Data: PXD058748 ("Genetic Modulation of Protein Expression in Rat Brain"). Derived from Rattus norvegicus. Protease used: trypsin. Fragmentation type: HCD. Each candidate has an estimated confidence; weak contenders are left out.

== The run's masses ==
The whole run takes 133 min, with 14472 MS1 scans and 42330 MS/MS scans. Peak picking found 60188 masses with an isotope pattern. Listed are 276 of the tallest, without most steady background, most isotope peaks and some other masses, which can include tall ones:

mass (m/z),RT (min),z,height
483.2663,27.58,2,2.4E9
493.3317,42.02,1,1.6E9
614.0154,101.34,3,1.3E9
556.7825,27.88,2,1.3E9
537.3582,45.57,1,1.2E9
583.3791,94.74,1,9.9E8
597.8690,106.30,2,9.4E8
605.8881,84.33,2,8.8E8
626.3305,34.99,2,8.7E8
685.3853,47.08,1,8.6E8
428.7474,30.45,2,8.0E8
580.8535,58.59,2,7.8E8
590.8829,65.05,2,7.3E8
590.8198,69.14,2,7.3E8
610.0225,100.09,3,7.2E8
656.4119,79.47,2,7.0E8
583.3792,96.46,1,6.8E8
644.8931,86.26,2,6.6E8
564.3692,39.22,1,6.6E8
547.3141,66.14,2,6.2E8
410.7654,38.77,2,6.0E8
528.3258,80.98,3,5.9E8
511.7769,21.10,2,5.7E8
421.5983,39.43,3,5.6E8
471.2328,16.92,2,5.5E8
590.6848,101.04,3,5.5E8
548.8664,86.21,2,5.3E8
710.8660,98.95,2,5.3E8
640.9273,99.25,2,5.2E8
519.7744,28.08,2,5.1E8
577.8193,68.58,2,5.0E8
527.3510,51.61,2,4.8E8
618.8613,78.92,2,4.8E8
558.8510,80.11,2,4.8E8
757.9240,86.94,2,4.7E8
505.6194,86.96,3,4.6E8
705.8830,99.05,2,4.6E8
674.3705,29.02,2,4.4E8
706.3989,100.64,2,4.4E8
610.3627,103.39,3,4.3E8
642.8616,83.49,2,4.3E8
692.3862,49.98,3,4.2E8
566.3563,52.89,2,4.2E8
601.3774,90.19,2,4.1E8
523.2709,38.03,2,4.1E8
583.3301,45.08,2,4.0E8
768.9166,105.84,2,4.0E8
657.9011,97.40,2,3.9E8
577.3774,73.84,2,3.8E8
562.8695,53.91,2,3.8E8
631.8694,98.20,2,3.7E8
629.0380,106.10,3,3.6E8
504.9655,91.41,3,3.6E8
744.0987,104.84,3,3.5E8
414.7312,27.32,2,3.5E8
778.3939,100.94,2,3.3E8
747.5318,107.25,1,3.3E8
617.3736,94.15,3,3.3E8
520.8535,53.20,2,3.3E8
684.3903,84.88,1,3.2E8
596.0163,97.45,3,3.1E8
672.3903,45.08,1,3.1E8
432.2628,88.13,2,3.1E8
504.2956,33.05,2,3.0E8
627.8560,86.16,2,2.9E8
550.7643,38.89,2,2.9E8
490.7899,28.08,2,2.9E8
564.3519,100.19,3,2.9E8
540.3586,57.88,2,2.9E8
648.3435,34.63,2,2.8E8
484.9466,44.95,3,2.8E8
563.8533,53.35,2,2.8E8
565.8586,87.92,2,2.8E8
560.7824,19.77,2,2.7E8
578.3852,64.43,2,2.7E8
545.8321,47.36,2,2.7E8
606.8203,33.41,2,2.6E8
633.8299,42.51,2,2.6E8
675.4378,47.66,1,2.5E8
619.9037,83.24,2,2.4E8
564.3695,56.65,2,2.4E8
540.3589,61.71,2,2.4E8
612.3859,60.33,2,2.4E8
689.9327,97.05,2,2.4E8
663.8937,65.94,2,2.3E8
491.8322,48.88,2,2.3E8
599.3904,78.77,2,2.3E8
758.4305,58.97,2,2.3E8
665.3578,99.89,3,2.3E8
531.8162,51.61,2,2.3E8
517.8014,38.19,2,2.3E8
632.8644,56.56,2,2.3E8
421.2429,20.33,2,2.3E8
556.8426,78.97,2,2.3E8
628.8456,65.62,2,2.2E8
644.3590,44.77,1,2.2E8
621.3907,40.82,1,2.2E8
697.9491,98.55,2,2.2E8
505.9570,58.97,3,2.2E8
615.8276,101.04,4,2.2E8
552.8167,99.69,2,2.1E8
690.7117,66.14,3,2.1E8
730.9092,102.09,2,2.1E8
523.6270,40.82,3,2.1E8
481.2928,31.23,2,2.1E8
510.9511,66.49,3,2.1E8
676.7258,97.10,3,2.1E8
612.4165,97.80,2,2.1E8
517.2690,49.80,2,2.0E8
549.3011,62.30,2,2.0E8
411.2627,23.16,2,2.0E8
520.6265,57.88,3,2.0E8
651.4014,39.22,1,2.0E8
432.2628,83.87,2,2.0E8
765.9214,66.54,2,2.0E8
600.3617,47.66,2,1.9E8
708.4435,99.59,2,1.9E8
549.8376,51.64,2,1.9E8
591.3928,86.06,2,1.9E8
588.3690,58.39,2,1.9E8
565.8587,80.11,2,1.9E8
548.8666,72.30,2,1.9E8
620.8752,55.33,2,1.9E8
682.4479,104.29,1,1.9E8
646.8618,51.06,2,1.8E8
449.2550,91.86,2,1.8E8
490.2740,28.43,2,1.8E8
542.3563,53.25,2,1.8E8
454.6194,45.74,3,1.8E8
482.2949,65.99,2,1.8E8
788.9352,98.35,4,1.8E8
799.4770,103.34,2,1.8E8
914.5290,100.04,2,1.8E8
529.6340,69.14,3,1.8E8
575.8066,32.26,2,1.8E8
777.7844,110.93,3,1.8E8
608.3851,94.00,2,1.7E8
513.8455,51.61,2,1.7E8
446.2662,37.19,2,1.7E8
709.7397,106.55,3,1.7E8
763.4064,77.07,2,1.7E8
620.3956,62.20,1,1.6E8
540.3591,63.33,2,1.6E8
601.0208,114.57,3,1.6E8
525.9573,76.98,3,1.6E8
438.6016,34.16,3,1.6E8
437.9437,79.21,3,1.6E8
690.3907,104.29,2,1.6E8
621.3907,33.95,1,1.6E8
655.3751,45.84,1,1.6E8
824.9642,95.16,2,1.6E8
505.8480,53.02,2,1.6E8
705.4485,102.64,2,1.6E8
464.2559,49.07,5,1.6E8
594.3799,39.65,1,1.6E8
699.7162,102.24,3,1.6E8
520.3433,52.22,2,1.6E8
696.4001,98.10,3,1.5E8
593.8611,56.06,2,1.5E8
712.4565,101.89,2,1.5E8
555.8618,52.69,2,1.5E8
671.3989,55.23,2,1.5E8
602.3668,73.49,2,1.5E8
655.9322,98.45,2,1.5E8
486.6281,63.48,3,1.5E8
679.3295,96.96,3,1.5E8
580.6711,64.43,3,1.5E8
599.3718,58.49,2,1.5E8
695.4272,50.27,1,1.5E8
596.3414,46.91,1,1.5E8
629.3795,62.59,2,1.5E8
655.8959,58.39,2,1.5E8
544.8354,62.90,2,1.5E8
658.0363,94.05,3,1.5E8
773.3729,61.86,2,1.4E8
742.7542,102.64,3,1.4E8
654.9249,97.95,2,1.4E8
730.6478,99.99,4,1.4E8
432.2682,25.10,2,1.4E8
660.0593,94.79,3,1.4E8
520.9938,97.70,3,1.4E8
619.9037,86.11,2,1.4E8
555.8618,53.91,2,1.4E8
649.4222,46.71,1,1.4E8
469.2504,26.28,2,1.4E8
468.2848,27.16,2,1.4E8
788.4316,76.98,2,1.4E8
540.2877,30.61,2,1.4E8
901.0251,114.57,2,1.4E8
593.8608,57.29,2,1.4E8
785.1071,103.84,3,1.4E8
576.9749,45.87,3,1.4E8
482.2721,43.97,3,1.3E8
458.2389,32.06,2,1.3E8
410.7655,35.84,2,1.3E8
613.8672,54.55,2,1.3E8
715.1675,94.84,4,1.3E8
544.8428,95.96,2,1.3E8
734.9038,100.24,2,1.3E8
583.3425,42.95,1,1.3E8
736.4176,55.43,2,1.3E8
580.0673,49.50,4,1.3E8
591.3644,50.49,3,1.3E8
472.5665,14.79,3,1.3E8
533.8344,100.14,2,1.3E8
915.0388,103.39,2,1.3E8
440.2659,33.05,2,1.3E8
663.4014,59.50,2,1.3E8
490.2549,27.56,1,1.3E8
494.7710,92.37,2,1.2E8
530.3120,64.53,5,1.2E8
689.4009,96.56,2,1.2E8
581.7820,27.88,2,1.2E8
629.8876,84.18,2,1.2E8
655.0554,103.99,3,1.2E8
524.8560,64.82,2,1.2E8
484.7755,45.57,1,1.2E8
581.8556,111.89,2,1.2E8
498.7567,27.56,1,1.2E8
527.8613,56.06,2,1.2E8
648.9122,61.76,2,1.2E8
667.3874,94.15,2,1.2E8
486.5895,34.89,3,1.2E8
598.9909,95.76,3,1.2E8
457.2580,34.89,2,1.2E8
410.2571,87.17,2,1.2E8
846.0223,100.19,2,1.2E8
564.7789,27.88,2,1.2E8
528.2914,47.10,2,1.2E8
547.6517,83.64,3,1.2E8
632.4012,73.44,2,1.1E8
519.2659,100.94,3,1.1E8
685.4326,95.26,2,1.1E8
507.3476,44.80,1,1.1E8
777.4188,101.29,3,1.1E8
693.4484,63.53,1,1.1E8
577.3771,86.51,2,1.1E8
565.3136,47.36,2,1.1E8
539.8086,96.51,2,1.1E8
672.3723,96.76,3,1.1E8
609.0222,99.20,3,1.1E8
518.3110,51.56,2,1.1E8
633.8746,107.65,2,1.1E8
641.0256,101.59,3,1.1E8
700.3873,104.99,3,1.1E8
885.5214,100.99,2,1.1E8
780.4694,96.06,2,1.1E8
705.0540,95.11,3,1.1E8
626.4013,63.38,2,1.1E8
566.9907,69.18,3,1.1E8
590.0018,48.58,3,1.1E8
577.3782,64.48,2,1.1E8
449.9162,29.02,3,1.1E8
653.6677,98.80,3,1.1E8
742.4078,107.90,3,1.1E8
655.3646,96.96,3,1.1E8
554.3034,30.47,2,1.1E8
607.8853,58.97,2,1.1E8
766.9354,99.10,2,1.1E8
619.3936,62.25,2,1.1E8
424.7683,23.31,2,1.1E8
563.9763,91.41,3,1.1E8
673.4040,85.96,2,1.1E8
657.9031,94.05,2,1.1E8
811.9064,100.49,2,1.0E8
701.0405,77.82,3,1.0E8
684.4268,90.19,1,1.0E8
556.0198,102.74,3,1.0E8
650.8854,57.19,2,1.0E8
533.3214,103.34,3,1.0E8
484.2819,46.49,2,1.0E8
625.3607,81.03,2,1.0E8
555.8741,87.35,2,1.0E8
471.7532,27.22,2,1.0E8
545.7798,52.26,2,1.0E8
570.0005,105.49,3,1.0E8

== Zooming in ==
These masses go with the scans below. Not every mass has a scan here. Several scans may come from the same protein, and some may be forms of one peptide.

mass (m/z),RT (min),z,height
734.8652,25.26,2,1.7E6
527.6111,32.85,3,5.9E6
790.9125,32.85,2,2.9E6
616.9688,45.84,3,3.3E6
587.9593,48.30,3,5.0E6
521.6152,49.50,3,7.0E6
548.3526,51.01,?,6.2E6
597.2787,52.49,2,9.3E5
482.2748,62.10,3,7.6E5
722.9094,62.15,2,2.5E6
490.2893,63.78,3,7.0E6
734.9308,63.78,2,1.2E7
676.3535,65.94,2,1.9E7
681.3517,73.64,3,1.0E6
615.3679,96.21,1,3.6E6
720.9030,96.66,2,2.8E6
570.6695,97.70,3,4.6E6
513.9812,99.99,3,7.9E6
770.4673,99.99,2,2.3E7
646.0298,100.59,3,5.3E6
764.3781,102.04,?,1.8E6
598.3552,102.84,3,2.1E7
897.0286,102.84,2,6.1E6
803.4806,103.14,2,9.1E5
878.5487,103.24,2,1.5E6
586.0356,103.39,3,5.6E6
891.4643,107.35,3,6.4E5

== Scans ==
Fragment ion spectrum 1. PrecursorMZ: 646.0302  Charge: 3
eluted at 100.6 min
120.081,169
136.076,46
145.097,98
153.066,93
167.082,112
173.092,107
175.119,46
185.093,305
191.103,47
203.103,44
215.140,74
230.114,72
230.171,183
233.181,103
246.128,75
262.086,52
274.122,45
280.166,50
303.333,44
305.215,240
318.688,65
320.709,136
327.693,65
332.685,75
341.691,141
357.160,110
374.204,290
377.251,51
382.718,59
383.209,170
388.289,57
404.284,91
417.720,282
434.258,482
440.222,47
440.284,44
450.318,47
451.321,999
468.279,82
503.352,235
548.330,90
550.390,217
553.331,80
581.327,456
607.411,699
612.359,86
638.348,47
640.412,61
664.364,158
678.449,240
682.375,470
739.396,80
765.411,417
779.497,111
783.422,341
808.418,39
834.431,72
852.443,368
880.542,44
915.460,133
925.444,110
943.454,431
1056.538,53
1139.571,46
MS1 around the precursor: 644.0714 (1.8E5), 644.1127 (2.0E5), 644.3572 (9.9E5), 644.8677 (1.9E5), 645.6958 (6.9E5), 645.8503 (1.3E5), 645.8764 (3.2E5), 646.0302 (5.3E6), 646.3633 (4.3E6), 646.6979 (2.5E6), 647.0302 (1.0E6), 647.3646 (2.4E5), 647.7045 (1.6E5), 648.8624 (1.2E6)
Putative peptide: (tmtpro)-EFTTC(cam)LTTAGVK(tmtpro) (high, 99%)
Protein: Family with sequence similarity 114, member A2 (Fam114a2, A0ABK0LAK6)
Explained peaks: immonium F at 120.081, internal TA-CO at 145.097, internal TA at 173.092, internal TT-H2O at 185.093, internal TT at 203.103, internal LT at 215.140, internal TAG at 230.114, internal C(cam)L-CO at 246.128, internal TC(cam) at 262.086, internal C(cam)L at 274.122, intact tag at 305.215, b1 at 434.258, y1 at 451.321, y2 at 550.390, a2 at 553.331, b2 at 581.327, y3 at 607.411, b3-H2O at 664.364, y4 at 678.449, b3 at 682.375, b4-H2O at 765.411, y5 at 779.497, b4 at 783.422, y6 at 880.542, a5 at 915.460, b5-H2O at 925.444, b5 at 943.454, b6 at 1056.538, b7-H2O at 1139.571

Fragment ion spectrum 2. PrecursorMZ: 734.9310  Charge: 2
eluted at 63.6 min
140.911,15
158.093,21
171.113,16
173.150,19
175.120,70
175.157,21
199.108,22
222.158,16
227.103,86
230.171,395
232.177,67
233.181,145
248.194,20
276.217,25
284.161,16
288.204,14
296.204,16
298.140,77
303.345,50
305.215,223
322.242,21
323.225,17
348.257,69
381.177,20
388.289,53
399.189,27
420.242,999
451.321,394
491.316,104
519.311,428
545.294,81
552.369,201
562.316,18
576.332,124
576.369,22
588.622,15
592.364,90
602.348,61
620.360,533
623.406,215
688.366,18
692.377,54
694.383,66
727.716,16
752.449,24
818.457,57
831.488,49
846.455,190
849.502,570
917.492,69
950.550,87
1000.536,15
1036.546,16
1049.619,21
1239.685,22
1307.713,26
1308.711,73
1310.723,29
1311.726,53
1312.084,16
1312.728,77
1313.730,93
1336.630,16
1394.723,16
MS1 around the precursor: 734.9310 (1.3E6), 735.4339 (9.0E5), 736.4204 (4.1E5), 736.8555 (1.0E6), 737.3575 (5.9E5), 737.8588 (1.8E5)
Putative peptide: (tmtpro)-DVTPEATK(tmtpro) (high, 99%)
Protein: a variant or close relative of Gephyrin (Gphn, Q03555)
Explained peaks: internal TP-CO at 171.113, internal TP at 199.108, internal PE at 227.103, internal PEA at 298.140, intact tag at 305.215, internal TPEA at 399.189, b1 at 420.242, y1 at 451.321, a2 at 491.316, b2 at 519.311, y2 at 552.369, a3 at 592.364, b3-H2O at 602.348, b3 at 620.360, y3 at 623.406, y4 at 752.449, a5 at 818.457, y5-H2O at 831.488, b5 at 846.455, y5 at 849.502, b6 at 917.492, y6 at 950.550, b7-H2O at 1000.536, y7 at 1049.619

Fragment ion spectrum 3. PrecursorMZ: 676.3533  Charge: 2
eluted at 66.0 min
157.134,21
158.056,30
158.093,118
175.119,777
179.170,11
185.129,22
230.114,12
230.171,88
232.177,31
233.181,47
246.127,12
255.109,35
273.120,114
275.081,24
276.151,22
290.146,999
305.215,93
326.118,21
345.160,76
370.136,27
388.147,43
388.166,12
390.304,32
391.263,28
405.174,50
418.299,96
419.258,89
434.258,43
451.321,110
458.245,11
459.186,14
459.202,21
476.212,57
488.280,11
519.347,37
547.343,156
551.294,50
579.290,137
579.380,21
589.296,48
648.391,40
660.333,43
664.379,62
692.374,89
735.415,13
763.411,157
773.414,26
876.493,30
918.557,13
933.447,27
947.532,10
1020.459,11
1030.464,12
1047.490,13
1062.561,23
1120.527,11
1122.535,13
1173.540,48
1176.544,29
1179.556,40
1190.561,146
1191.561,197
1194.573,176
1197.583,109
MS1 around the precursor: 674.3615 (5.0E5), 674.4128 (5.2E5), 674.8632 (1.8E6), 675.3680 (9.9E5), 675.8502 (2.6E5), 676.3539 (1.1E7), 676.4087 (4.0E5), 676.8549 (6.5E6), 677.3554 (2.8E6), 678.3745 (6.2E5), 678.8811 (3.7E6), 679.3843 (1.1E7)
Putative peptide: (tmtpro)-NC(cam)LALADDR (high, 99%)
Protein: Isoform 2 of Core histone macro-H2A.1 (Macroh2a1, Q02874-1) (or a close relative)
Explained peaks: internal LA-CO at 157.134, y1-NH3 at 158.093, y1 at 175.119, internal LA at 185.129, y2-NH3 at 273.120, y2 at 290.146, intact tag at 305.215, internal C(cam)LA at 345.160, y3-NH3 at 388.147, a1 at 391.263, y3 at 405.174, b1 at 419.258, internal C(cam)LAL at 458.245, y4-NH3 at 459.186, y4 at 476.212, a2 at 551.294, b2 at 579.290, y5 at 589.296, y6 at 660.333, a3 at 664.379, b3 at 692.374, a4 at 735.415, b4 at 763.411, y7 at 773.414, b5 at 876.493, y8 at 933.447, b6 at 947.532, b7 at 1062.561

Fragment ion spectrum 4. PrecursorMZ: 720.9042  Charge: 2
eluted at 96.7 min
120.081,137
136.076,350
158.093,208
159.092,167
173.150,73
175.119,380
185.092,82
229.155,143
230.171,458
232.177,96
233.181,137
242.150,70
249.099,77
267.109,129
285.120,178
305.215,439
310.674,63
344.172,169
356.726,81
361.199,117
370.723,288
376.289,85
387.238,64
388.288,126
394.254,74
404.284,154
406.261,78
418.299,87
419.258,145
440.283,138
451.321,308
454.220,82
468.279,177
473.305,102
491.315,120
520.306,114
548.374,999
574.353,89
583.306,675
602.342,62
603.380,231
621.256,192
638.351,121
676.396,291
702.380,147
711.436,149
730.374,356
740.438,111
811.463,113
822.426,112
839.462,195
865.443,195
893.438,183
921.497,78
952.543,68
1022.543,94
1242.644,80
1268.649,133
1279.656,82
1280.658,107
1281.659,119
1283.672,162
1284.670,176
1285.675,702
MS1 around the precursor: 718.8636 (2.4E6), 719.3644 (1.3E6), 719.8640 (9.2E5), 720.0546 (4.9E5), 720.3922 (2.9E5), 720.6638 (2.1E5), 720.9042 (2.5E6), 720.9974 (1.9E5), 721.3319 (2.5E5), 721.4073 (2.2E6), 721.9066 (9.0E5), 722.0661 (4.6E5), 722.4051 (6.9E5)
Putative peptide: (tmtpro)-NTVGYLQWR (high, 99%)
Protein: DnaJ homolog subfamily C member 11 (Dnajc11, A6IUF7)
Explained peaks: immonium Y at 136.076, y1-NH3 at 158.093, immonium W at 159.092, y1 at 175.119, intact tag at 305.215, y2-NH3 at 344.172, y2 at 361.199, b1 at 419.258, b2 at 520.306, y4 at 602.342, b4 at 676.396, a5 at 811.463, y6 at 822.426, b5 at 839.462, y7 at 921.497, b6 at 952.543, y8 at 1022.543

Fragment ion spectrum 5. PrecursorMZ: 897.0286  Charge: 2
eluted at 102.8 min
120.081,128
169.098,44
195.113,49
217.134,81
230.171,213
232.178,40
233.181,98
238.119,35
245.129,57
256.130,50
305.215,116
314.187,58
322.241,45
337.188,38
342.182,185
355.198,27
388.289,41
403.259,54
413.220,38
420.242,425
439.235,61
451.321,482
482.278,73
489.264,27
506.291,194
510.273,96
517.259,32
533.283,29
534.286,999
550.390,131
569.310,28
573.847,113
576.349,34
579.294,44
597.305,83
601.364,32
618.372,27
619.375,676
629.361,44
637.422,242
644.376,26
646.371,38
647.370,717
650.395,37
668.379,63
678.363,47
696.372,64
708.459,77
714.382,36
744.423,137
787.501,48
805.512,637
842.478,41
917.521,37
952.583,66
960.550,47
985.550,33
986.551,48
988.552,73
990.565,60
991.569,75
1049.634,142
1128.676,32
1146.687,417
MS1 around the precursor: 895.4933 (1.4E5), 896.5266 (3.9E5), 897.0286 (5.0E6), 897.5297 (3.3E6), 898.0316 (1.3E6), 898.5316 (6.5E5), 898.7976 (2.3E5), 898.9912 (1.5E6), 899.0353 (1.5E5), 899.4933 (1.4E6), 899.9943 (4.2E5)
Putative peptide: (tmtpro)-DNLPPFPASVK(tmtpro) (high, 99%)
Protein: Gephyrin (Gphn, Q03555)
Explained peaks: immonium F at 120.081, internal PA at 169.098, internal PP at 195.113, internal PF-CO at 217.134, internal PAS-H2O at 238.119, internal PF at 245.129, internal PAS at 256.130, intact tag at 305.215, internal PPF at 342.182, internal PASV at 355.198, y5++ at 403.259, internal PFPA at 413.220, b1 at 420.242, internal PPFP at 439.235, y1 at 451.321, a2 at 506.291, internal PPFPA at 510.273, b2-NH3 at 517.259, b2 at 534.286, y2 at 550.390, y8++ at 573.847, internal PPFPAS at 597.305, a3 at 619.375, b3-H2O at 629.361, y3 at 637.422, b3 at 647.370, y4 at 708.459, b4 at 744.423, y5-H2O at 787.501, y5 at 805.512, y6 at 952.583, a6 at 960.550, b6 at 988.552, y7 at 1049.634, y8-H2O at 1128.676, y8 at 1146.687

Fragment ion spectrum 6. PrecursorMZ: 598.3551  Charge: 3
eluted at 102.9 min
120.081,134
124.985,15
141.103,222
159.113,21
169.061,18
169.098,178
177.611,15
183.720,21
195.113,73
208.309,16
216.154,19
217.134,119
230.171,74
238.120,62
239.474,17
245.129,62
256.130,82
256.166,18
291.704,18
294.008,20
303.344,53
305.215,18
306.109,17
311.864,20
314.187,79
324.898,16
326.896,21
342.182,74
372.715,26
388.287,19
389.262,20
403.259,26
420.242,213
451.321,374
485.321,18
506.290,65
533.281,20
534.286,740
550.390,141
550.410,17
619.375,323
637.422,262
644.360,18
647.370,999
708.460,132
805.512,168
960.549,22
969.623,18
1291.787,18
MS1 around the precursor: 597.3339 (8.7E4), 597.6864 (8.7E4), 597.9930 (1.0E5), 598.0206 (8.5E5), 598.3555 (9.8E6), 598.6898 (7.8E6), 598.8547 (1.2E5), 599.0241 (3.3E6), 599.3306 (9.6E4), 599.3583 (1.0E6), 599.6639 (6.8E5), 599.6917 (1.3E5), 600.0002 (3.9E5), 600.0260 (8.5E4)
The same neutral mass as scan 5, at another charge and at about the same time. Shared peaks include that scan's b2, b3, y1, y2, y3, y4, y5 and y5++.
Putative peptide: (tmtpro)-DNLPPFPASVK(tmtpro) (high, 99%)
Protein: Gephyrin (Gphn, Q03555)
Explained peaks: immonium F at 120.081, internal PA-CO at 141.103, internal PA at 169.098, internal PP at 195.113, internal PF-CO at 217.134, internal PAS-H2O at 238.120, internal PF at 245.129, internal PAS at 256.130, intact tag at 305.215, internal PPF at 342.182, y5++ at 403.259, b1 at 420.242, y1 at 451.321, a2 at 506.290, b2 at 534.286, y2 at 550.390, a3 at 619.375, y3 at 637.422, b3 at 647.370, y4 at 708.460, y5 at 805.512

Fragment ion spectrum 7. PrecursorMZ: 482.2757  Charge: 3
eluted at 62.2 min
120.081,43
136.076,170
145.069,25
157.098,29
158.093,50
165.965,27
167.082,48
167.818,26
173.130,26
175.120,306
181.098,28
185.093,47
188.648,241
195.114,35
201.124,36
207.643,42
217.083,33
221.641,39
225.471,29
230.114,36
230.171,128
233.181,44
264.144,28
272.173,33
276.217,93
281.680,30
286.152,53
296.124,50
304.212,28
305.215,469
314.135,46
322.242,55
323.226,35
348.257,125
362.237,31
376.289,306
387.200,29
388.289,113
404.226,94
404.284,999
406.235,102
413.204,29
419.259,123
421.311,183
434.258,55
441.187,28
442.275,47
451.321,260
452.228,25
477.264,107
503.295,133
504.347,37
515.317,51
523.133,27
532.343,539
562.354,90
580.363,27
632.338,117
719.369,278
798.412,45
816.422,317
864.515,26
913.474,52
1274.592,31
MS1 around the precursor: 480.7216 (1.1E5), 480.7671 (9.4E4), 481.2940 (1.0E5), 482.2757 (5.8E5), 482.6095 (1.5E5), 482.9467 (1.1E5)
Putative peptide: (tmtpro)-VQPPSEVTQR (high, 99%)
Protein: Arf-GAP with SH3 domain, ANK repeat and PH domain-containing protein 1 (Asap1, Q1AAU6)
Explained peaks: internal PS-CO at 157.098, y1-NH3 at 158.093, internal PS-H2O at 167.082, internal VT-CO at 173.130, y1 at 175.120, internal PS at 185.093, internal PP at 195.114, internal VT at 201.124, internal SE at 217.083, internal TQ at 230.114, y2-NH3 at 286.152, internal PSE-H2O at 296.124, intact tag at 305.215, internal PSE at 314.135, a1 at 376.289, y3-NH3 at 387.200, y3 at 404.226, b1 at 404.284, internal PSEV at 413.204, y4 at 503.295, a2 at 504.347, b2-NH3 at 515.317, b2 at 532.343, y5 at 632.338, y6 at 719.369, y7-H2O at 798.412, y7 at 816.422, y8 at 913.474

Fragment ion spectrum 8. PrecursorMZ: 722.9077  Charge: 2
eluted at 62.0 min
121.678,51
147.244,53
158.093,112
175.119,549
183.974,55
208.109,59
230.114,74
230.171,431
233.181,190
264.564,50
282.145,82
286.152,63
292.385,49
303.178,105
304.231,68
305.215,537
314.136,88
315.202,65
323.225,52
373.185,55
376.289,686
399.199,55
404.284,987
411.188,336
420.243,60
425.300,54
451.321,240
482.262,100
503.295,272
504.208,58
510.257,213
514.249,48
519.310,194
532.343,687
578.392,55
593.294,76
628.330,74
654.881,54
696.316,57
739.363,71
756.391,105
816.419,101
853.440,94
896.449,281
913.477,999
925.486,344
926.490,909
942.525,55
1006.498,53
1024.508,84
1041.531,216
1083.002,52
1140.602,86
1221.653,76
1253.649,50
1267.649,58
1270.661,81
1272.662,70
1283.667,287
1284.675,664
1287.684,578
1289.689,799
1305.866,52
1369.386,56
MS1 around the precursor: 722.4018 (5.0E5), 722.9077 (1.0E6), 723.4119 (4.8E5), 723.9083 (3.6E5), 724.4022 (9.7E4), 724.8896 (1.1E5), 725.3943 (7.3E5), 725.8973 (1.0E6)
The same neutral mass as scan 7, at another charge and at about the same time. The peaks in common include scan 7's b1, b2, y1, y4, y7 and y8.
Putative peptide: (tmtpro)-VQPPSEVTQR (high, 99%)
Protein: Arf-GAP with SH3 domain, ANK repeat and PH domain-containing protein 1 (Asap1, Q1AAU6)
Explained peaks: y1-NH3 at 158.093, y1 at 175.119, internal TQ at 230.114, internal PPS at 282.145, y2-NH3 at 286.152, y2 at 303.178, intact tag at 305.215, internal PSE at 314.136, a1 at 376.289, b1 at 404.284, internal PPSE at 411.188, y4 at 503.295, internal PPSEV at 510.257, internal PSEVT at 514.249, b2 at 532.343, y7 at 816.419, y8-NH3 at 896.449, y8 at 913.477, b6 at 942.525, y9-NH3 at 1024.508, y9 at 1041.531

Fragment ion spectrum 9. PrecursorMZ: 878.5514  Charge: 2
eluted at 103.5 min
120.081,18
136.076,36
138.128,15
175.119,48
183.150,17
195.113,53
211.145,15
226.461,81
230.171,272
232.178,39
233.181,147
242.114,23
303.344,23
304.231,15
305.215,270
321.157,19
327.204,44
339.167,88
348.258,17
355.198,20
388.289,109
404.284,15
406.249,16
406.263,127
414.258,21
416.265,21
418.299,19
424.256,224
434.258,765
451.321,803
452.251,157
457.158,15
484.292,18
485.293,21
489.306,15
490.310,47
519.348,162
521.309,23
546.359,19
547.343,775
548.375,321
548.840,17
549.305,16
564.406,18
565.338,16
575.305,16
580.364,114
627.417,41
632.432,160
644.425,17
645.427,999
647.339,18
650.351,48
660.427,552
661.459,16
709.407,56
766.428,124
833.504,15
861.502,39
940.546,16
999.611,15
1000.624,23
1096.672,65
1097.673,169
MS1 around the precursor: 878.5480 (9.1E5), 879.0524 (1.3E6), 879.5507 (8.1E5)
Putative peptide: (tmtpro)-ELLPPSGLPPK(tmtpro) (high, 99%)
Protein: Kinesin family member 21A (Predicted), isoform CRA_a (Kif21a_predicted, A6K7Q3)
Explained peaks: internal LP-CO at 183.150, internal PP at 195.113, internal LP at 211.145, internal PSG at 242.114, intact tag at 305.215, internal PPSG at 339.167, internal PSGL at 355.198, a1 at 406.263, b1 at 434.258, y1 at 451.321, internal PPSGL at 452.251, a2 at 519.348, b2 at 547.343, y2 at 548.375, y8++ at 548.840, internal PPSGLP at 549.305, y3-H2O at 627.417, a3 at 632.432, y3 at 645.427, b3 at 660.427, y7 at 999.611, y8 at 1096.672

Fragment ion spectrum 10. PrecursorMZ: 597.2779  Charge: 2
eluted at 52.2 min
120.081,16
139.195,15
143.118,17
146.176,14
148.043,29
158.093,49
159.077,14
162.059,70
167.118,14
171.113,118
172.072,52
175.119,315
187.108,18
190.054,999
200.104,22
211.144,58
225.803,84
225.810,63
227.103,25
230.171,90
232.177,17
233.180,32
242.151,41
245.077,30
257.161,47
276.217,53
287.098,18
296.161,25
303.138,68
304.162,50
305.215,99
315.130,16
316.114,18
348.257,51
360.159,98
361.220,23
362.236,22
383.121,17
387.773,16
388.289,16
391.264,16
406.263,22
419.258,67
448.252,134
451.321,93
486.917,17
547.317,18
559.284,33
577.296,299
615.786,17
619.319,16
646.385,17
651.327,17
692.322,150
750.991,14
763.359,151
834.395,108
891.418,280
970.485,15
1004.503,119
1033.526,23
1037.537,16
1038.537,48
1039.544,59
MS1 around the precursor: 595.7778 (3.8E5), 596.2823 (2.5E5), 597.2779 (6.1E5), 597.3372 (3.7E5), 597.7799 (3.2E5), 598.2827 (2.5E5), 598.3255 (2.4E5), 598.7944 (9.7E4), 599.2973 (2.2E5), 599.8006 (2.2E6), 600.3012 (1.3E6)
Putative peptide: (ac)-M(ox)LGAADESSVR (high, 99%)
Protein: Kinesin family member 21A (Predicted), isoform CRA_a (Kif21a_predicted, A6K7Q3)
Explained peaks: internal LG-CO at 143.118, y1-NH3 at 158.093, a1 at 162.059, internal LG at 171.113, y1 at 175.119, internal SV at 187.108, b1 at 190.054, internal GAA at 200.104, internal LGA at 242.151, internal DE at 245.077, y2-NH3 at 257.161, b3-CH4SO at 296.161, b2 at 303.138, internal GAAD at 315.130, internal ADE at 316.114, b3 at 360.159, y3 at 361.220, y4 at 448.252, y5-H2O at 559.284, y5 at 577.296, y6 at 692.322, y7 at 763.359, y8 at 834.395, y9 at 891.418, y10 at 1004.503

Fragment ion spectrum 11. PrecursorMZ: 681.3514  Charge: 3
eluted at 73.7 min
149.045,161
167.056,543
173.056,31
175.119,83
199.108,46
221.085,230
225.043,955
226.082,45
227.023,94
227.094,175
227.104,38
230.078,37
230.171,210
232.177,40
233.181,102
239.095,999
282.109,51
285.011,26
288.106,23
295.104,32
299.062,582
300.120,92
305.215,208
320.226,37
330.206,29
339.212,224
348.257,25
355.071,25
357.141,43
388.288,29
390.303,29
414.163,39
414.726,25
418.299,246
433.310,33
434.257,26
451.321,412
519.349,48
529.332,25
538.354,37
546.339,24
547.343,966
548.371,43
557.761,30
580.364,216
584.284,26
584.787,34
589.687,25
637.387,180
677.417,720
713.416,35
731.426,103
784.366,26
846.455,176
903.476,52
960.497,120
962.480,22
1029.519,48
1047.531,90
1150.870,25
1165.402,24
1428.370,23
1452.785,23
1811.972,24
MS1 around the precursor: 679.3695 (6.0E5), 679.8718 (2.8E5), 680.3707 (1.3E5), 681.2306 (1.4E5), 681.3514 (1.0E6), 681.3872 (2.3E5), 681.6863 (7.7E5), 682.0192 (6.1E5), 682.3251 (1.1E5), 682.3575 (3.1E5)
Putative peptide: (tmtpro)-LEPSDGGSC(cam)SAPEK(tmtpro) (high, 99%)
Protein: Tectonin beta-propeller repeat containing 2 (Tecpr2, A0ABK0LI88)
Explained peaks: internal DGG at 230.078, internal PSD-H2O at 282.109, internal PSD at 300.120, intact tag at 305.215, y3-H2O++ at 330.206, y3++ at 339.212, internal PSDG at 357.141, a1 at 390.303, internal PSDGG at 414.163, b1 at 418.299, y1-H2O at 433.310, y1 at 451.321, a2 at 519.349, b2-H2O at 529.332, b2 at 547.343, y2 at 580.364, y3 at 677.417, b4-H2O at 713.416, b4 at 731.426, b5 at 846.455, b6 at 903.476, b7 at 960.497, b8-H2O at 1029.519, b8 at 1047.531

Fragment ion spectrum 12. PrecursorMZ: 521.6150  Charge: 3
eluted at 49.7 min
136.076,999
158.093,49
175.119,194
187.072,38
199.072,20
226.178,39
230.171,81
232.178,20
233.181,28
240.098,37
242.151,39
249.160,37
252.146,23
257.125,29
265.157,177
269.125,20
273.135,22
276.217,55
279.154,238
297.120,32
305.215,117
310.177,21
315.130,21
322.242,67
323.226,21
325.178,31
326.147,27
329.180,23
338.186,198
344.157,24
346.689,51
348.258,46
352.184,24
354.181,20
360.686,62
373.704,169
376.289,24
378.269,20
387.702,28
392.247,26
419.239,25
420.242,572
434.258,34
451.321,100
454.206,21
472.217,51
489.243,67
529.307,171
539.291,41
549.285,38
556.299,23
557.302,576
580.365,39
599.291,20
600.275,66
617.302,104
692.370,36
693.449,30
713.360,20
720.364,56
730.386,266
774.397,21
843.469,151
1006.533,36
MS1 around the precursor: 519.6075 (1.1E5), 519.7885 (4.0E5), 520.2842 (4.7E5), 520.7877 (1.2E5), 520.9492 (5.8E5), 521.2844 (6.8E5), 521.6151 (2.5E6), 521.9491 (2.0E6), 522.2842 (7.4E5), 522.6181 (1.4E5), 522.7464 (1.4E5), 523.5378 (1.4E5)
Putative peptide: (tmtpro)-DHYILQQGER (high, 99%)
Protein: Inositol polyphosphate-5-phosphatase F (Inpp5f, A0A8I5ZLP4)
Explained peaks: immonium Y at 136.076, y1-NH3 at 158.093, y1 at 175.119, internal GE at 187.072, internal LQ at 242.151, internal QQ at 257.125, b2++ at 279.154, internal QGE-H2O at 297.120, intact tag at 305.215, internal QGE at 315.130, y3-NH3 at 344.157, b3++ at 360.686, a1 at 392.247, b1 at 420.242, y4-NH3 at 472.217, y4 at 489.243, a2 at 529.307, b2-H2O at 539.291, b2 at 557.302, y5-H2O at 599.291, y5-NH3 at 600.275, y5 at 617.302, a3 at 692.370, y6-NH3 at 713.360, b3 at 720.364, y6 at 730.386, y7 at 843.469, y8 at 1006.533

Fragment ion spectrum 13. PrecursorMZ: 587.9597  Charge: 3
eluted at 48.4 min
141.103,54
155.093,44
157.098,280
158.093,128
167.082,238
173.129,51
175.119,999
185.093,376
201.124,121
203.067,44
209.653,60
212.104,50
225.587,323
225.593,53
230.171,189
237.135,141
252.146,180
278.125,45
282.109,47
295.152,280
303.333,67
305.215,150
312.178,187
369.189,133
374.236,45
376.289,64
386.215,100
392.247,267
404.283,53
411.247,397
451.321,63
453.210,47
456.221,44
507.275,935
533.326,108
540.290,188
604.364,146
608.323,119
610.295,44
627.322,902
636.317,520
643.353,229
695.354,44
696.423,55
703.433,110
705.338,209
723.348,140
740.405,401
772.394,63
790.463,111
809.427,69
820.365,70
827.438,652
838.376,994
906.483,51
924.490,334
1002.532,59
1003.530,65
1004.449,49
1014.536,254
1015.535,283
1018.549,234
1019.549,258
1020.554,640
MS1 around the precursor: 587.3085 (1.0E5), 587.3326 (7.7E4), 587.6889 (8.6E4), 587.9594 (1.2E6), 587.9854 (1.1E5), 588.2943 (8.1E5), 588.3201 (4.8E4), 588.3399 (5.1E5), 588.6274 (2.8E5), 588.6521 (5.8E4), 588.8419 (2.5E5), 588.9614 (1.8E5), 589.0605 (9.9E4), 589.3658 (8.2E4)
Putative peptide: (tmtpro)-SDESDPSLSEVHR (high, 99%)
Protein: Kinesin family member 21A (Predicted), isoform CRA_a (Kif21a_predicted, A6K7Q3)
Explained peaks: internal PS-CO at 157.098, y1-NH3 at 158.093, internal PS-H2O at 167.082, internal SL-CO at 173.129, y1 at 175.119, internal PS at 185.093, internal SL at 201.124, internal SD at 203.067, internal VH at 237.135, y2-NH3 at 295.152, intact tag at 305.215, y2 at 312.178, b1 at 392.247, y3 at 411.247, internal SEVH at 453.210, b2 at 507.275, y4 at 540.290, a3 at 608.323, y5-NH3 at 610.295, y5 at 627.322, b3 at 636.317, a4 at 695.354, b4-H2O at 705.338, b4 at 723.348, y6 at 740.405, y7-H2O at 809.427, b5-H2O at 820.365, y7 at 827.438, b5 at 838.376, y8-H2O at 906.483, y8 at 924.490, b7-H2O at 1004.449

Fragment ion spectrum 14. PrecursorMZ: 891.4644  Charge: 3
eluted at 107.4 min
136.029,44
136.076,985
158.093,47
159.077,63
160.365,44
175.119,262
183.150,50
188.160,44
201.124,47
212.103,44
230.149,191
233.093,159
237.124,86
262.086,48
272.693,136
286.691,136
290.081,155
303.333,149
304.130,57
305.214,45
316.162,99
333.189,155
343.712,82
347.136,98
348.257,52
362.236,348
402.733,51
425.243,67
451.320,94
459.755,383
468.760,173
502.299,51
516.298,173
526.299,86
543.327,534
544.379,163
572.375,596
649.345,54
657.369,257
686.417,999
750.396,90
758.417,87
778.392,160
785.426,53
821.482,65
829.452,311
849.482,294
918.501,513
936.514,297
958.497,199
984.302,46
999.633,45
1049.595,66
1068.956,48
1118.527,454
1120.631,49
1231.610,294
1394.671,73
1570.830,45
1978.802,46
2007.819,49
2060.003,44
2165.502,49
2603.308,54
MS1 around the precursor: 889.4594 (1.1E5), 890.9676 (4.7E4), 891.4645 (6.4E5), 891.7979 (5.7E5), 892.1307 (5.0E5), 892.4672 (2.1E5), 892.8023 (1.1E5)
Putative peptide: (tmtpro)-GPINYSLAGTYIC(cam)EATNPIGTR (high, 99%)
Protein: Nectin-1 (Nectin1, A6J3U6)
Explained peaks: immonium Y at 136.076, y1-NH3 at 158.093, internal GT at 159.077, y1 at 175.119, internal SL at 201.124, internal NP at 212.103, internal C(cam)E-CO at 262.086, internal C(cam)E at 290.081, intact tag at 305.214, y3-NH3 at 316.162, y3 at 333.189, b1 at 362.236, y5-NH3 at 526.299, y5 at 543.327, a3 at 544.379, b3 at 572.375, y6 at 657.369, b4 at 686.417, y7 at 758.417, a5 at 821.482, y8 at 829.452, b5 at 849.482, b6-H2O at 918.501, b6 at 936.514, y9 at 958.497, b7 at 1049.595, y10 at 1118.527, b8 at 1120.631, y11 at 1231.610, y12 at 1394.671

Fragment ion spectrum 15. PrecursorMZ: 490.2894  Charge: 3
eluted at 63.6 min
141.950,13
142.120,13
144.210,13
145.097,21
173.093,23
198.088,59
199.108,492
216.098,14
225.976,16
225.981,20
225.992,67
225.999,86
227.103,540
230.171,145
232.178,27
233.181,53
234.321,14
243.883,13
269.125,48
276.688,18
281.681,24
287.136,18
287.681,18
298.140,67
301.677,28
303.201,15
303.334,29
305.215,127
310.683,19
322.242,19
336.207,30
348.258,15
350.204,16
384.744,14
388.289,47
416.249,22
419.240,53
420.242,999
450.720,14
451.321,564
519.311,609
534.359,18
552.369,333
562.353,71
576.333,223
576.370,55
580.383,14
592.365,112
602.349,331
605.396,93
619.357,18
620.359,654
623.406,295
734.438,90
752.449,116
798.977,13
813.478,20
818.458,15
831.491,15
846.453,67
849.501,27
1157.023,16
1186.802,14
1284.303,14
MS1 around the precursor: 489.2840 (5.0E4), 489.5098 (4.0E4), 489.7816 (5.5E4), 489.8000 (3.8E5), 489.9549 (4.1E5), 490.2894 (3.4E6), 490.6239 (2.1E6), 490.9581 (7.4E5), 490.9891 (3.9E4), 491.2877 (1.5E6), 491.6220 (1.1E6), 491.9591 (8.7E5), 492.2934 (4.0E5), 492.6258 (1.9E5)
Same neutral mass as scan 2, at another charge and at about the same time. Recurring here: scan 2's b2, b3, b5, y1, y2, y3, y4 and y5.
Putative peptide: (tmtpro)-DVTPEATK(tmtpro) (high, 99%)
Protein: a variant or close relative of Gephyrin (Gphn, Q03555)
Explained peaks: internal AT-CO at 145.097, internal AT at 173.093, internal TP at 199.108, internal PE at 227.103, y2++ at 276.688, internal PEA at 298.140, y3-H2O++ at 303.201, intact tag at 305.215, y5-H2O++ at 416.249, b1 at 420.242, y1 at 451.321, b2 at 519.311, y2-H2O at 534.359, y2 at 552.369, a3 at 592.365, b3-H2O at 602.349, y3-H2O at 605.396, b3 at 620.359, y3 at 623.406, y4-H2O at 734.438, y4 at 752.449, a5 at 818.458, y5-H2O at 831.491, b5 at 846.453, y5 at 849.501

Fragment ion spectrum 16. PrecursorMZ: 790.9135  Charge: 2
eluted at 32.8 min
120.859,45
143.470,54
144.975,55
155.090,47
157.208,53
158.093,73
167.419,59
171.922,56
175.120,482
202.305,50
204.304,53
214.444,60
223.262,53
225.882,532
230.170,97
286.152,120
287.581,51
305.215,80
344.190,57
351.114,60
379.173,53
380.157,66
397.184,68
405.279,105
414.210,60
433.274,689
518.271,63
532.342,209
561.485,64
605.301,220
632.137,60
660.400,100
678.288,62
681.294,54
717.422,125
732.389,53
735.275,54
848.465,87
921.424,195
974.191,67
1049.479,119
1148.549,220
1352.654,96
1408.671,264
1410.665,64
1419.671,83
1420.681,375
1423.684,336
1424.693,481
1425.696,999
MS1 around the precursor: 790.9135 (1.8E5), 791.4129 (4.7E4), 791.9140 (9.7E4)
Putative peptide: (tmtpro)-QVQGMQSSQQR (high, 99%)
Protein: V-type proton ATPase subunit G (Atp6v1g2, F7EMR7)
Explained peaks: y1-NH3 at 158.093, y1 at 175.120, y2-NH3 at 286.152, intact tag at 305.215, a1 at 405.279, y3-NH3 at 414.210, b1 at 433.274, y4 at 518.271, b2 at 532.342, y5 at 605.301, b3 at 660.400, b4 at 717.422, b5 at 848.465, y8 at 921.424, y9 at 1049.479, y10 at 1148.549

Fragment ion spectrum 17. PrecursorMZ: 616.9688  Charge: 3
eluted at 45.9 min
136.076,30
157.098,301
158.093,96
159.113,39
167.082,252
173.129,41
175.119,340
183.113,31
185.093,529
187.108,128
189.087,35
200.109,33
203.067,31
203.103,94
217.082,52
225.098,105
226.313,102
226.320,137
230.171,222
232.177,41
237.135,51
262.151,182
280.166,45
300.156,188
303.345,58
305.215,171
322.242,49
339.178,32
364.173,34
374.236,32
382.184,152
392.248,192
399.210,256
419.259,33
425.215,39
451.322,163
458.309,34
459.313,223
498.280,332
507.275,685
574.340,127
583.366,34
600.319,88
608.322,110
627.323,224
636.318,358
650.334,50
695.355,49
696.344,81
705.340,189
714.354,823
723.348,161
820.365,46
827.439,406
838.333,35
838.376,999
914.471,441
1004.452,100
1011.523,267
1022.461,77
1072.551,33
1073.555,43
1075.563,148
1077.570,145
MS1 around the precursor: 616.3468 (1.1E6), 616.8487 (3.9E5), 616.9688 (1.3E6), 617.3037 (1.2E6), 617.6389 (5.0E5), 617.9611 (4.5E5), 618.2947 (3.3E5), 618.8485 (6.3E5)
Putative peptide: (tmtpro)-SDESDPSLSEVHSR (high, 99%)
Protein: a variant or close relative of Kinesin family member 21A (Predicted), isoform CRA_a (Kif21a_predicted, A6K7Q3)
Explained peaks: internal PS-CO at 157.098, y1-NH3 at 158.093, internal PS-H2O at 167.082, y1 at 175.119, internal PS at 185.093, internal ES-CO at 189.087, y3++ at 200.109, internal SD at 203.067, internal ES at 217.082, internal HS at 225.098, internal VH at 237.135, y2 at 262.151, intact tag at 305.215, y3-NH3 at 382.184, b1 at 392.248, y3 at 399.210, y4 at 498.280, b2 at 507.275, a3 at 608.322, y5 at 627.323, b3 at 636.318, a4 at 695.355, y6-H2O at 696.344, b4-H2O at 705.340, y6 at 714.354, b4 at 723.348, b5-H2O at 820.365, y7 at 827.439, b5 at 838.376, y8 at 914.471, b7-H2O at 1004.452, y9 at 1011.523, b7 at 1022.461

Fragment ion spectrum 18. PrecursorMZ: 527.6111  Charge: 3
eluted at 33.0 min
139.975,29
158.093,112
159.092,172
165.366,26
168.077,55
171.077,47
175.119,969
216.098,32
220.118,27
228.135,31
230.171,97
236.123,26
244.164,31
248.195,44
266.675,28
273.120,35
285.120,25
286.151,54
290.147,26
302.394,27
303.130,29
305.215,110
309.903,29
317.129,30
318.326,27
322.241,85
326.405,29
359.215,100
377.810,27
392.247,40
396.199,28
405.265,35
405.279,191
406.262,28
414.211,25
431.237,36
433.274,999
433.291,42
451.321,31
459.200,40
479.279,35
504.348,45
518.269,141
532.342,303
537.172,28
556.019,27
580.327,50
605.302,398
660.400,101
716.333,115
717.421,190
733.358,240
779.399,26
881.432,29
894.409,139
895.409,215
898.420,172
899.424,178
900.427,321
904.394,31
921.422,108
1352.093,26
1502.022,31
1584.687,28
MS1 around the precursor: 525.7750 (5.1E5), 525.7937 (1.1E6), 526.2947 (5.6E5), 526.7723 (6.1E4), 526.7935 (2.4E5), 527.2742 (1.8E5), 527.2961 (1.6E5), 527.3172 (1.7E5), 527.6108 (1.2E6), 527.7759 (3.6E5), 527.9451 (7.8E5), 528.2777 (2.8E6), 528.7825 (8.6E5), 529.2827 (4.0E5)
Same neutral mass as scan 16, at another charge and at about the same time. Recurring here: that scan's b1, b2, b3, b4, y1, y4, y5 and y8.
Putative peptide: (tmtpro)-QVQGMQSSQQR (high, 99%)
Protein: V-type proton ATPase subunit G (Atp6v1g2, F7EMR7)
Explained peaks: y1-NH3 at 158.093, y1 at 175.119, internal QS at 216.098, internal VQ at 228.135, internal QSS-H2O at 285.120, y2-NH3 at 286.151, internal QSS at 303.130, intact tag at 305.215, internal QGM at 317.129, a1 at 405.279, y3-NH3 at 414.211, y3 at 431.237, b1 at 433.274, a2 at 504.348, y4 at 518.269, b2 at 532.342, y5 at 605.302, b3 at 660.400, y6-NH3 at 716.333, b4 at 717.421, y6 at 733.358, y8-NH3 at 904.394, y8 at 921.422

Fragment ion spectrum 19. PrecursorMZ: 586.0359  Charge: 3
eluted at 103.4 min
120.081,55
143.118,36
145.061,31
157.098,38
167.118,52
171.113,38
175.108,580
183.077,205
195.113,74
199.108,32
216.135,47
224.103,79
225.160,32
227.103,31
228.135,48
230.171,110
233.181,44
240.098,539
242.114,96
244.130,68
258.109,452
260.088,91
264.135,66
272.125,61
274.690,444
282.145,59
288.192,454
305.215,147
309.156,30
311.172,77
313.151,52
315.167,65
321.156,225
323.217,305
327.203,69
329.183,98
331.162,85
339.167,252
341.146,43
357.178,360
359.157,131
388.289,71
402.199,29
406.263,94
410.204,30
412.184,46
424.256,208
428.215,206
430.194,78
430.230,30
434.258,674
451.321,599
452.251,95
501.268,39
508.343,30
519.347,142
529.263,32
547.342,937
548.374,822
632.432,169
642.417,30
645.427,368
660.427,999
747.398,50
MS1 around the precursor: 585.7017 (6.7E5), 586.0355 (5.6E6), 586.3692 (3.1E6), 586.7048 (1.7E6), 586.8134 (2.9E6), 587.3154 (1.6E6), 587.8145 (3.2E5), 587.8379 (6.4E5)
Same neutral mass as scan 9, at another charge and at about the same time. Shared peaks include scan 9's b1, b2, b3, y1, y2 and y3.
Putative peptide: (tmtpro)-ELLPPSGLPPK(tmtpro) (fairly high, 95%)
Protein: Kinesin family member 21A (Predicted), isoform CRA_a (Kif21a_predicted, A6K7Q3)
Explained peaks: internal GL-CO at 143.118, internal SG at 145.061, internal PP-CO at 167.118, internal GL at 171.113, internal PP at 195.113, internal PSG-H2O at 224.103, internal PSG at 242.114, internal PPS-H2O at 264.135, y2++ at 274.690, internal PPS at 282.145, intact tag at 305.215, y3++ at 323.217, internal PPSG at 339.167, a1 at 406.263, b1 at 434.258, y1 at 451.321, internal PPSGL at 452.251, a2 at 519.347, b2 at 547.342, y2 at 548.374, a3 at 632.432, b3-H2O at 642.417, y3 at 645.427, b3 at 660.427

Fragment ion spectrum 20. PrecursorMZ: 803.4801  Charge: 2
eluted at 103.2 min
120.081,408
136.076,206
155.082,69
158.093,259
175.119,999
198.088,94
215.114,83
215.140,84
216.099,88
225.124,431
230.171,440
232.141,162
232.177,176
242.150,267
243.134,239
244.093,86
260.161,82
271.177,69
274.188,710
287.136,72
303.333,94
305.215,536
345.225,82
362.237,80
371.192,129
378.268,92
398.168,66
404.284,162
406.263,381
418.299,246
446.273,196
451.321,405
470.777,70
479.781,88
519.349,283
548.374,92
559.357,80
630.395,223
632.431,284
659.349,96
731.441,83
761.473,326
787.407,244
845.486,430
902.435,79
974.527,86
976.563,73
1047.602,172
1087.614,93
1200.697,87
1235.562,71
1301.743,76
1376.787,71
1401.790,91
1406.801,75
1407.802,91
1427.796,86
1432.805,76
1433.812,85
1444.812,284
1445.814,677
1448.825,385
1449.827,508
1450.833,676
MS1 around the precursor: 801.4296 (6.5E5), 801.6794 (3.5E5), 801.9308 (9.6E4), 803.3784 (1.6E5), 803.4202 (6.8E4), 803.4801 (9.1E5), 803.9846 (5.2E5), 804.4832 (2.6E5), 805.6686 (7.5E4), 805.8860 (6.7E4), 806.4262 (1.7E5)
Putative peptide: (tmtpro)-TLLENTAITIGR (high, 99%)
Protein: Transportin-1 (Tnpo1, F1LQP9)
Explained peaks: y1-NH3 at 158.093, y1 at 175.119, y2-NH3 at 215.114, y2 at 232.141, internal NTA at 287.136, intact tag at 305.215, y3 at 345.225, a1 at 378.268, b1 at 406.263, y4 at 446.273, b2 at 519.349, y5 at 559.357, y6 at 630.395, b3 at 632.431, y7 at 731.441, b4 at 761.473, y8 at 845.486, y9 at 974.527, b6 at 976.563, b7 at 1047.602, y10 at 1087.614, y11 at 1200.697

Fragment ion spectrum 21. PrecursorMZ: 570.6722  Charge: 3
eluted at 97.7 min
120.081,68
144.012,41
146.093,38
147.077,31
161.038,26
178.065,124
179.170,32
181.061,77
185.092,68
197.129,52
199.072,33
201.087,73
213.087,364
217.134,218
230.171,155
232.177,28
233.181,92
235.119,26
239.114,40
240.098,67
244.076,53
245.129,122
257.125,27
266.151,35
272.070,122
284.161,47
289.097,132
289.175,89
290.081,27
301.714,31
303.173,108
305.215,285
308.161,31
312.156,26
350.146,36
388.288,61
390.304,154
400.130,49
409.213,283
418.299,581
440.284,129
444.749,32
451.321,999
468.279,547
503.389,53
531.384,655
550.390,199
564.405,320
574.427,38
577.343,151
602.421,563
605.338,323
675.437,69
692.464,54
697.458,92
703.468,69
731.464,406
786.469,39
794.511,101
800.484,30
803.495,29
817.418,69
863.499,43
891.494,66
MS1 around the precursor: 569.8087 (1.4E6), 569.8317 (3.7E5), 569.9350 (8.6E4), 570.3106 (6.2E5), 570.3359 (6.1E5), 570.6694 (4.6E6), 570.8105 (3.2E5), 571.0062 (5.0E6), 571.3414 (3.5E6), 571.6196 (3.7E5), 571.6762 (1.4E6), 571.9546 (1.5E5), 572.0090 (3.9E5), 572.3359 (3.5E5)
Putative peptide: (tmtpro)-YHPDVPFVK(tmtpro) (fairly high, 90%)
Protein: Band 3 anion transport protein (Slc4a1, P23562)
Explained peaks: immonium F at 120.081, b2++ at 303.173, intact tag at 305.215, internal PDV at 312.156, internal HPD at 350.146, b4++ at 409.213, a1 at 440.284, y1 at 451.321, b1 at 468.279, y2 at 550.390, a2 at 577.343, b2 at 605.338, y3 at 697.458, y4 at 794.511, b4 at 817.418

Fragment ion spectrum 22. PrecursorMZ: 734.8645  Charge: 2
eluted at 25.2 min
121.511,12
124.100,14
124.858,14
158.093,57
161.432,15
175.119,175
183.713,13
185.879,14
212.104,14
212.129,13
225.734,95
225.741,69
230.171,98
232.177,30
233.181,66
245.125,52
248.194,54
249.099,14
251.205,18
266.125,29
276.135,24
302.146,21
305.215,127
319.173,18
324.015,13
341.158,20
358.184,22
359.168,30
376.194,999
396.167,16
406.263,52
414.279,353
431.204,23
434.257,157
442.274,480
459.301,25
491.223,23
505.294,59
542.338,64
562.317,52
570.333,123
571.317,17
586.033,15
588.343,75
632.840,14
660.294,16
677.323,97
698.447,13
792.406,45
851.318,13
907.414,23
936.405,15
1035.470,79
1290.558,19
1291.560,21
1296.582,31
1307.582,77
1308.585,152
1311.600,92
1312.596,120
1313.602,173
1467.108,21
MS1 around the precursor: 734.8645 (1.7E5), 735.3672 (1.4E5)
Putative peptide: (tmtpro)-EQTESVDGGSR (high, 99%)
Protein: Zinc finger CCCH type containing 13 (Zc3h13, E9PSN4)
Explained peaks: y1-NH3 at 158.093, y1 at 175.119, y2-NH3 at 245.125, y3-NH3 at 302.146, intact tag at 305.215, y3 at 319.173, y4-H2O at 358.184, y4-NH3 at 359.168, y4 at 376.194, a1 at 406.263, b1 at 434.257, y5 at 491.223, b2 at 562.317, y7-NH3 at 660.294, y7 at 677.323, b4 at 792.406, y9 at 907.414, y10 at 1035.470

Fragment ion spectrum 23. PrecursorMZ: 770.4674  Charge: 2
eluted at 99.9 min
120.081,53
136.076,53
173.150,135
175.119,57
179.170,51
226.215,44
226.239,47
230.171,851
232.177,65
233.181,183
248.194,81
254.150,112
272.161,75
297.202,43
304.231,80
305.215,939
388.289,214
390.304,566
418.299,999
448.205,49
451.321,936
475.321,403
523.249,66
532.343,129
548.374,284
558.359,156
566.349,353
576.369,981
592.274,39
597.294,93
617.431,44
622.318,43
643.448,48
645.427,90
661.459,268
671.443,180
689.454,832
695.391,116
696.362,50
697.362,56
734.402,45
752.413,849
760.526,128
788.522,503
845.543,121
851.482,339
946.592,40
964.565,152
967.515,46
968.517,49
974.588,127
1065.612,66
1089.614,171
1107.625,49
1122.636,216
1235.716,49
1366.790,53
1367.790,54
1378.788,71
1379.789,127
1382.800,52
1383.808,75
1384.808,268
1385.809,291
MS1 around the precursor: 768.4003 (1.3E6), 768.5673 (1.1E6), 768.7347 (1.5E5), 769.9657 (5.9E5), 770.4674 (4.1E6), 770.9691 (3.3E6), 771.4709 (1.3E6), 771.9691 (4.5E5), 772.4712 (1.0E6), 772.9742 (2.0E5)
Putative peptide: (tmtpro)-LGTLVGEDK(tmtpro) (high, 99%)
Protein: NADH dehydrogenase [ubiquinone] 1 alpha subcomplex subunit 12 (Ndufa12, F1LXA0)
Explained peaks: internal GTL-H2O at 254.150, internal GTL at 272.161, intact tag at 305.215, a1 at 390.304, b1 at 418.299, y1 at 451.321, b2 at 475.321, a3 at 548.374, b3-H2O at 558.359, y2 at 566.349, b3 at 576.369, a4 at 661.459, b4-H2O at 671.443, b4 at 689.454, y3 at 695.391, y4-H2O at 734.402, y4 at 752.413, a5 at 760.526, b5 at 788.522, b6 at 845.543, y5 at 851.482, a7 at 946.592, y6 at 964.565, b7 at 974.588, y7 at 1065.612, b8 at 1089.614, y8 at 1122.636

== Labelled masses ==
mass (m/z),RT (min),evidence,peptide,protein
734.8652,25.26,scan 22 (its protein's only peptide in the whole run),(tmtpro)-EQTESVDGGSR,Zc3h13 (rests on one peptide)
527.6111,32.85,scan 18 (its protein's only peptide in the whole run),(tmtpro)-QVQGMQSSQQR,Atp6v1g2 (rests on one peptide)
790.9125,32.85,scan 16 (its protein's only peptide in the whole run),(tmtpro)-QVQGMQSSQQR,Atp6v1g2 (rests on one peptide)
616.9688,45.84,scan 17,(tmtpro)-SDESDPSLSEVHSR,"a variant or close relative of Kinesin family member 21A (Predicted), isoform CRA_a (A6K7Q3)"
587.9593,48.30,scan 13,(tmtpro)-SDESDPSLSEVHR,"Kinesin family member 21A (Predicted), isoform CRA_a (A6K7Q3)"
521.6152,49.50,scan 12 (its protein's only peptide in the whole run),(tmtpro)-DHYILQQGER,Inpp5f (rests on one peptide)
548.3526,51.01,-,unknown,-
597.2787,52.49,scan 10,(ac)-M(ox)LGAADESSVR,"Kinesin family member 21A (Predicted), isoform CRA_a (A6K7Q3)"
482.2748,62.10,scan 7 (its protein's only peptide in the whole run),(tmtpro)-VQPPSEVTQR,Asap1 (rests on one peptide)
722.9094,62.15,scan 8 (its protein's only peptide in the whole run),(tmtpro)-VQPPSEVTQR,Asap1 (rests on one peptide)
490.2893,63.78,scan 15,(tmtpro)-DVTPEATK(tmtpro),a variant or close relative of Gphn
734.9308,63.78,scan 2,(tmtpro)-DVTPEATK(tmtpro),a variant or close relative of Gphn
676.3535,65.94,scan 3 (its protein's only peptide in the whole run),(tmtpro)-NC(cam)LALADDR,Macroh2a1 (or a close relative) (rests on one peptide)
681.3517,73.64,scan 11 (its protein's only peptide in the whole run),(tmtpro)-LEPSDGGSC(cam)SAPEK(tmtpro),Tecpr2 (rests on one peptide)
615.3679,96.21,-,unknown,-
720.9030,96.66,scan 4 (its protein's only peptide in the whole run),(tmtpro)-NTVGYLQWR,Dnajc11 (rests on one peptide)
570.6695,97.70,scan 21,(tmtpro)-YHPDVPFVK(tmtpro),Slc4a1
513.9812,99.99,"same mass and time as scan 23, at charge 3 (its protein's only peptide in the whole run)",(tmtpro)-LGTLVGEDK(tmtpro),Ndufa12 (rests on one peptide)
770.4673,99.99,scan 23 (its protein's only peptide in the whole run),(tmtpro)-LGTLVGEDK(tmtpro),Ndufa12 (rests on one peptide)
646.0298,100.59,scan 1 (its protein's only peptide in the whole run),(tmtpro)-EFTTC(cam)LTTAGVK(tmtpro),Fam114a2 (rests on one peptide)
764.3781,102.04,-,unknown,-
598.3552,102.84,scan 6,(tmtpro)-DNLPPFPASVK(tmtpro),Gphn
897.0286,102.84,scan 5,(tmtpro)-DNLPPFPASVK(tmtpro),Gphn
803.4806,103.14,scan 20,(tmtpro)-TLLENTAITIGR,Tnpo1
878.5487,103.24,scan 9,(tmtpro)-ELLPPSGLPPK(tmtpro),"Kinesin family member 21A (Predicted), isoform CRA_a (A6K7Q3)"
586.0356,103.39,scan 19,(tmtpro)-ELLPPSGLPPK(tmtpro),"Kinesin family member 21A (Predicted), isoform CRA_a (A6K7Q3)"
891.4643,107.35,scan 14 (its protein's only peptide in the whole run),(tmtpro)-GPINYSLAGTYIC(cam)EATNPIGTR,Nectin1 (rests on one peptide)

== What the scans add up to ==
- Scans 2, 5, 6 and 15: 2 peptides of Gephyrin (Gphn, Q03555) or of its close relatives.
- Scans 9, 10, 13, 17 and 19: 4 peptides of Kinesin family member 21A (Predicted), isoform CRA_a (Kif21a_predicted, A6K7Q3) or of its close relatives.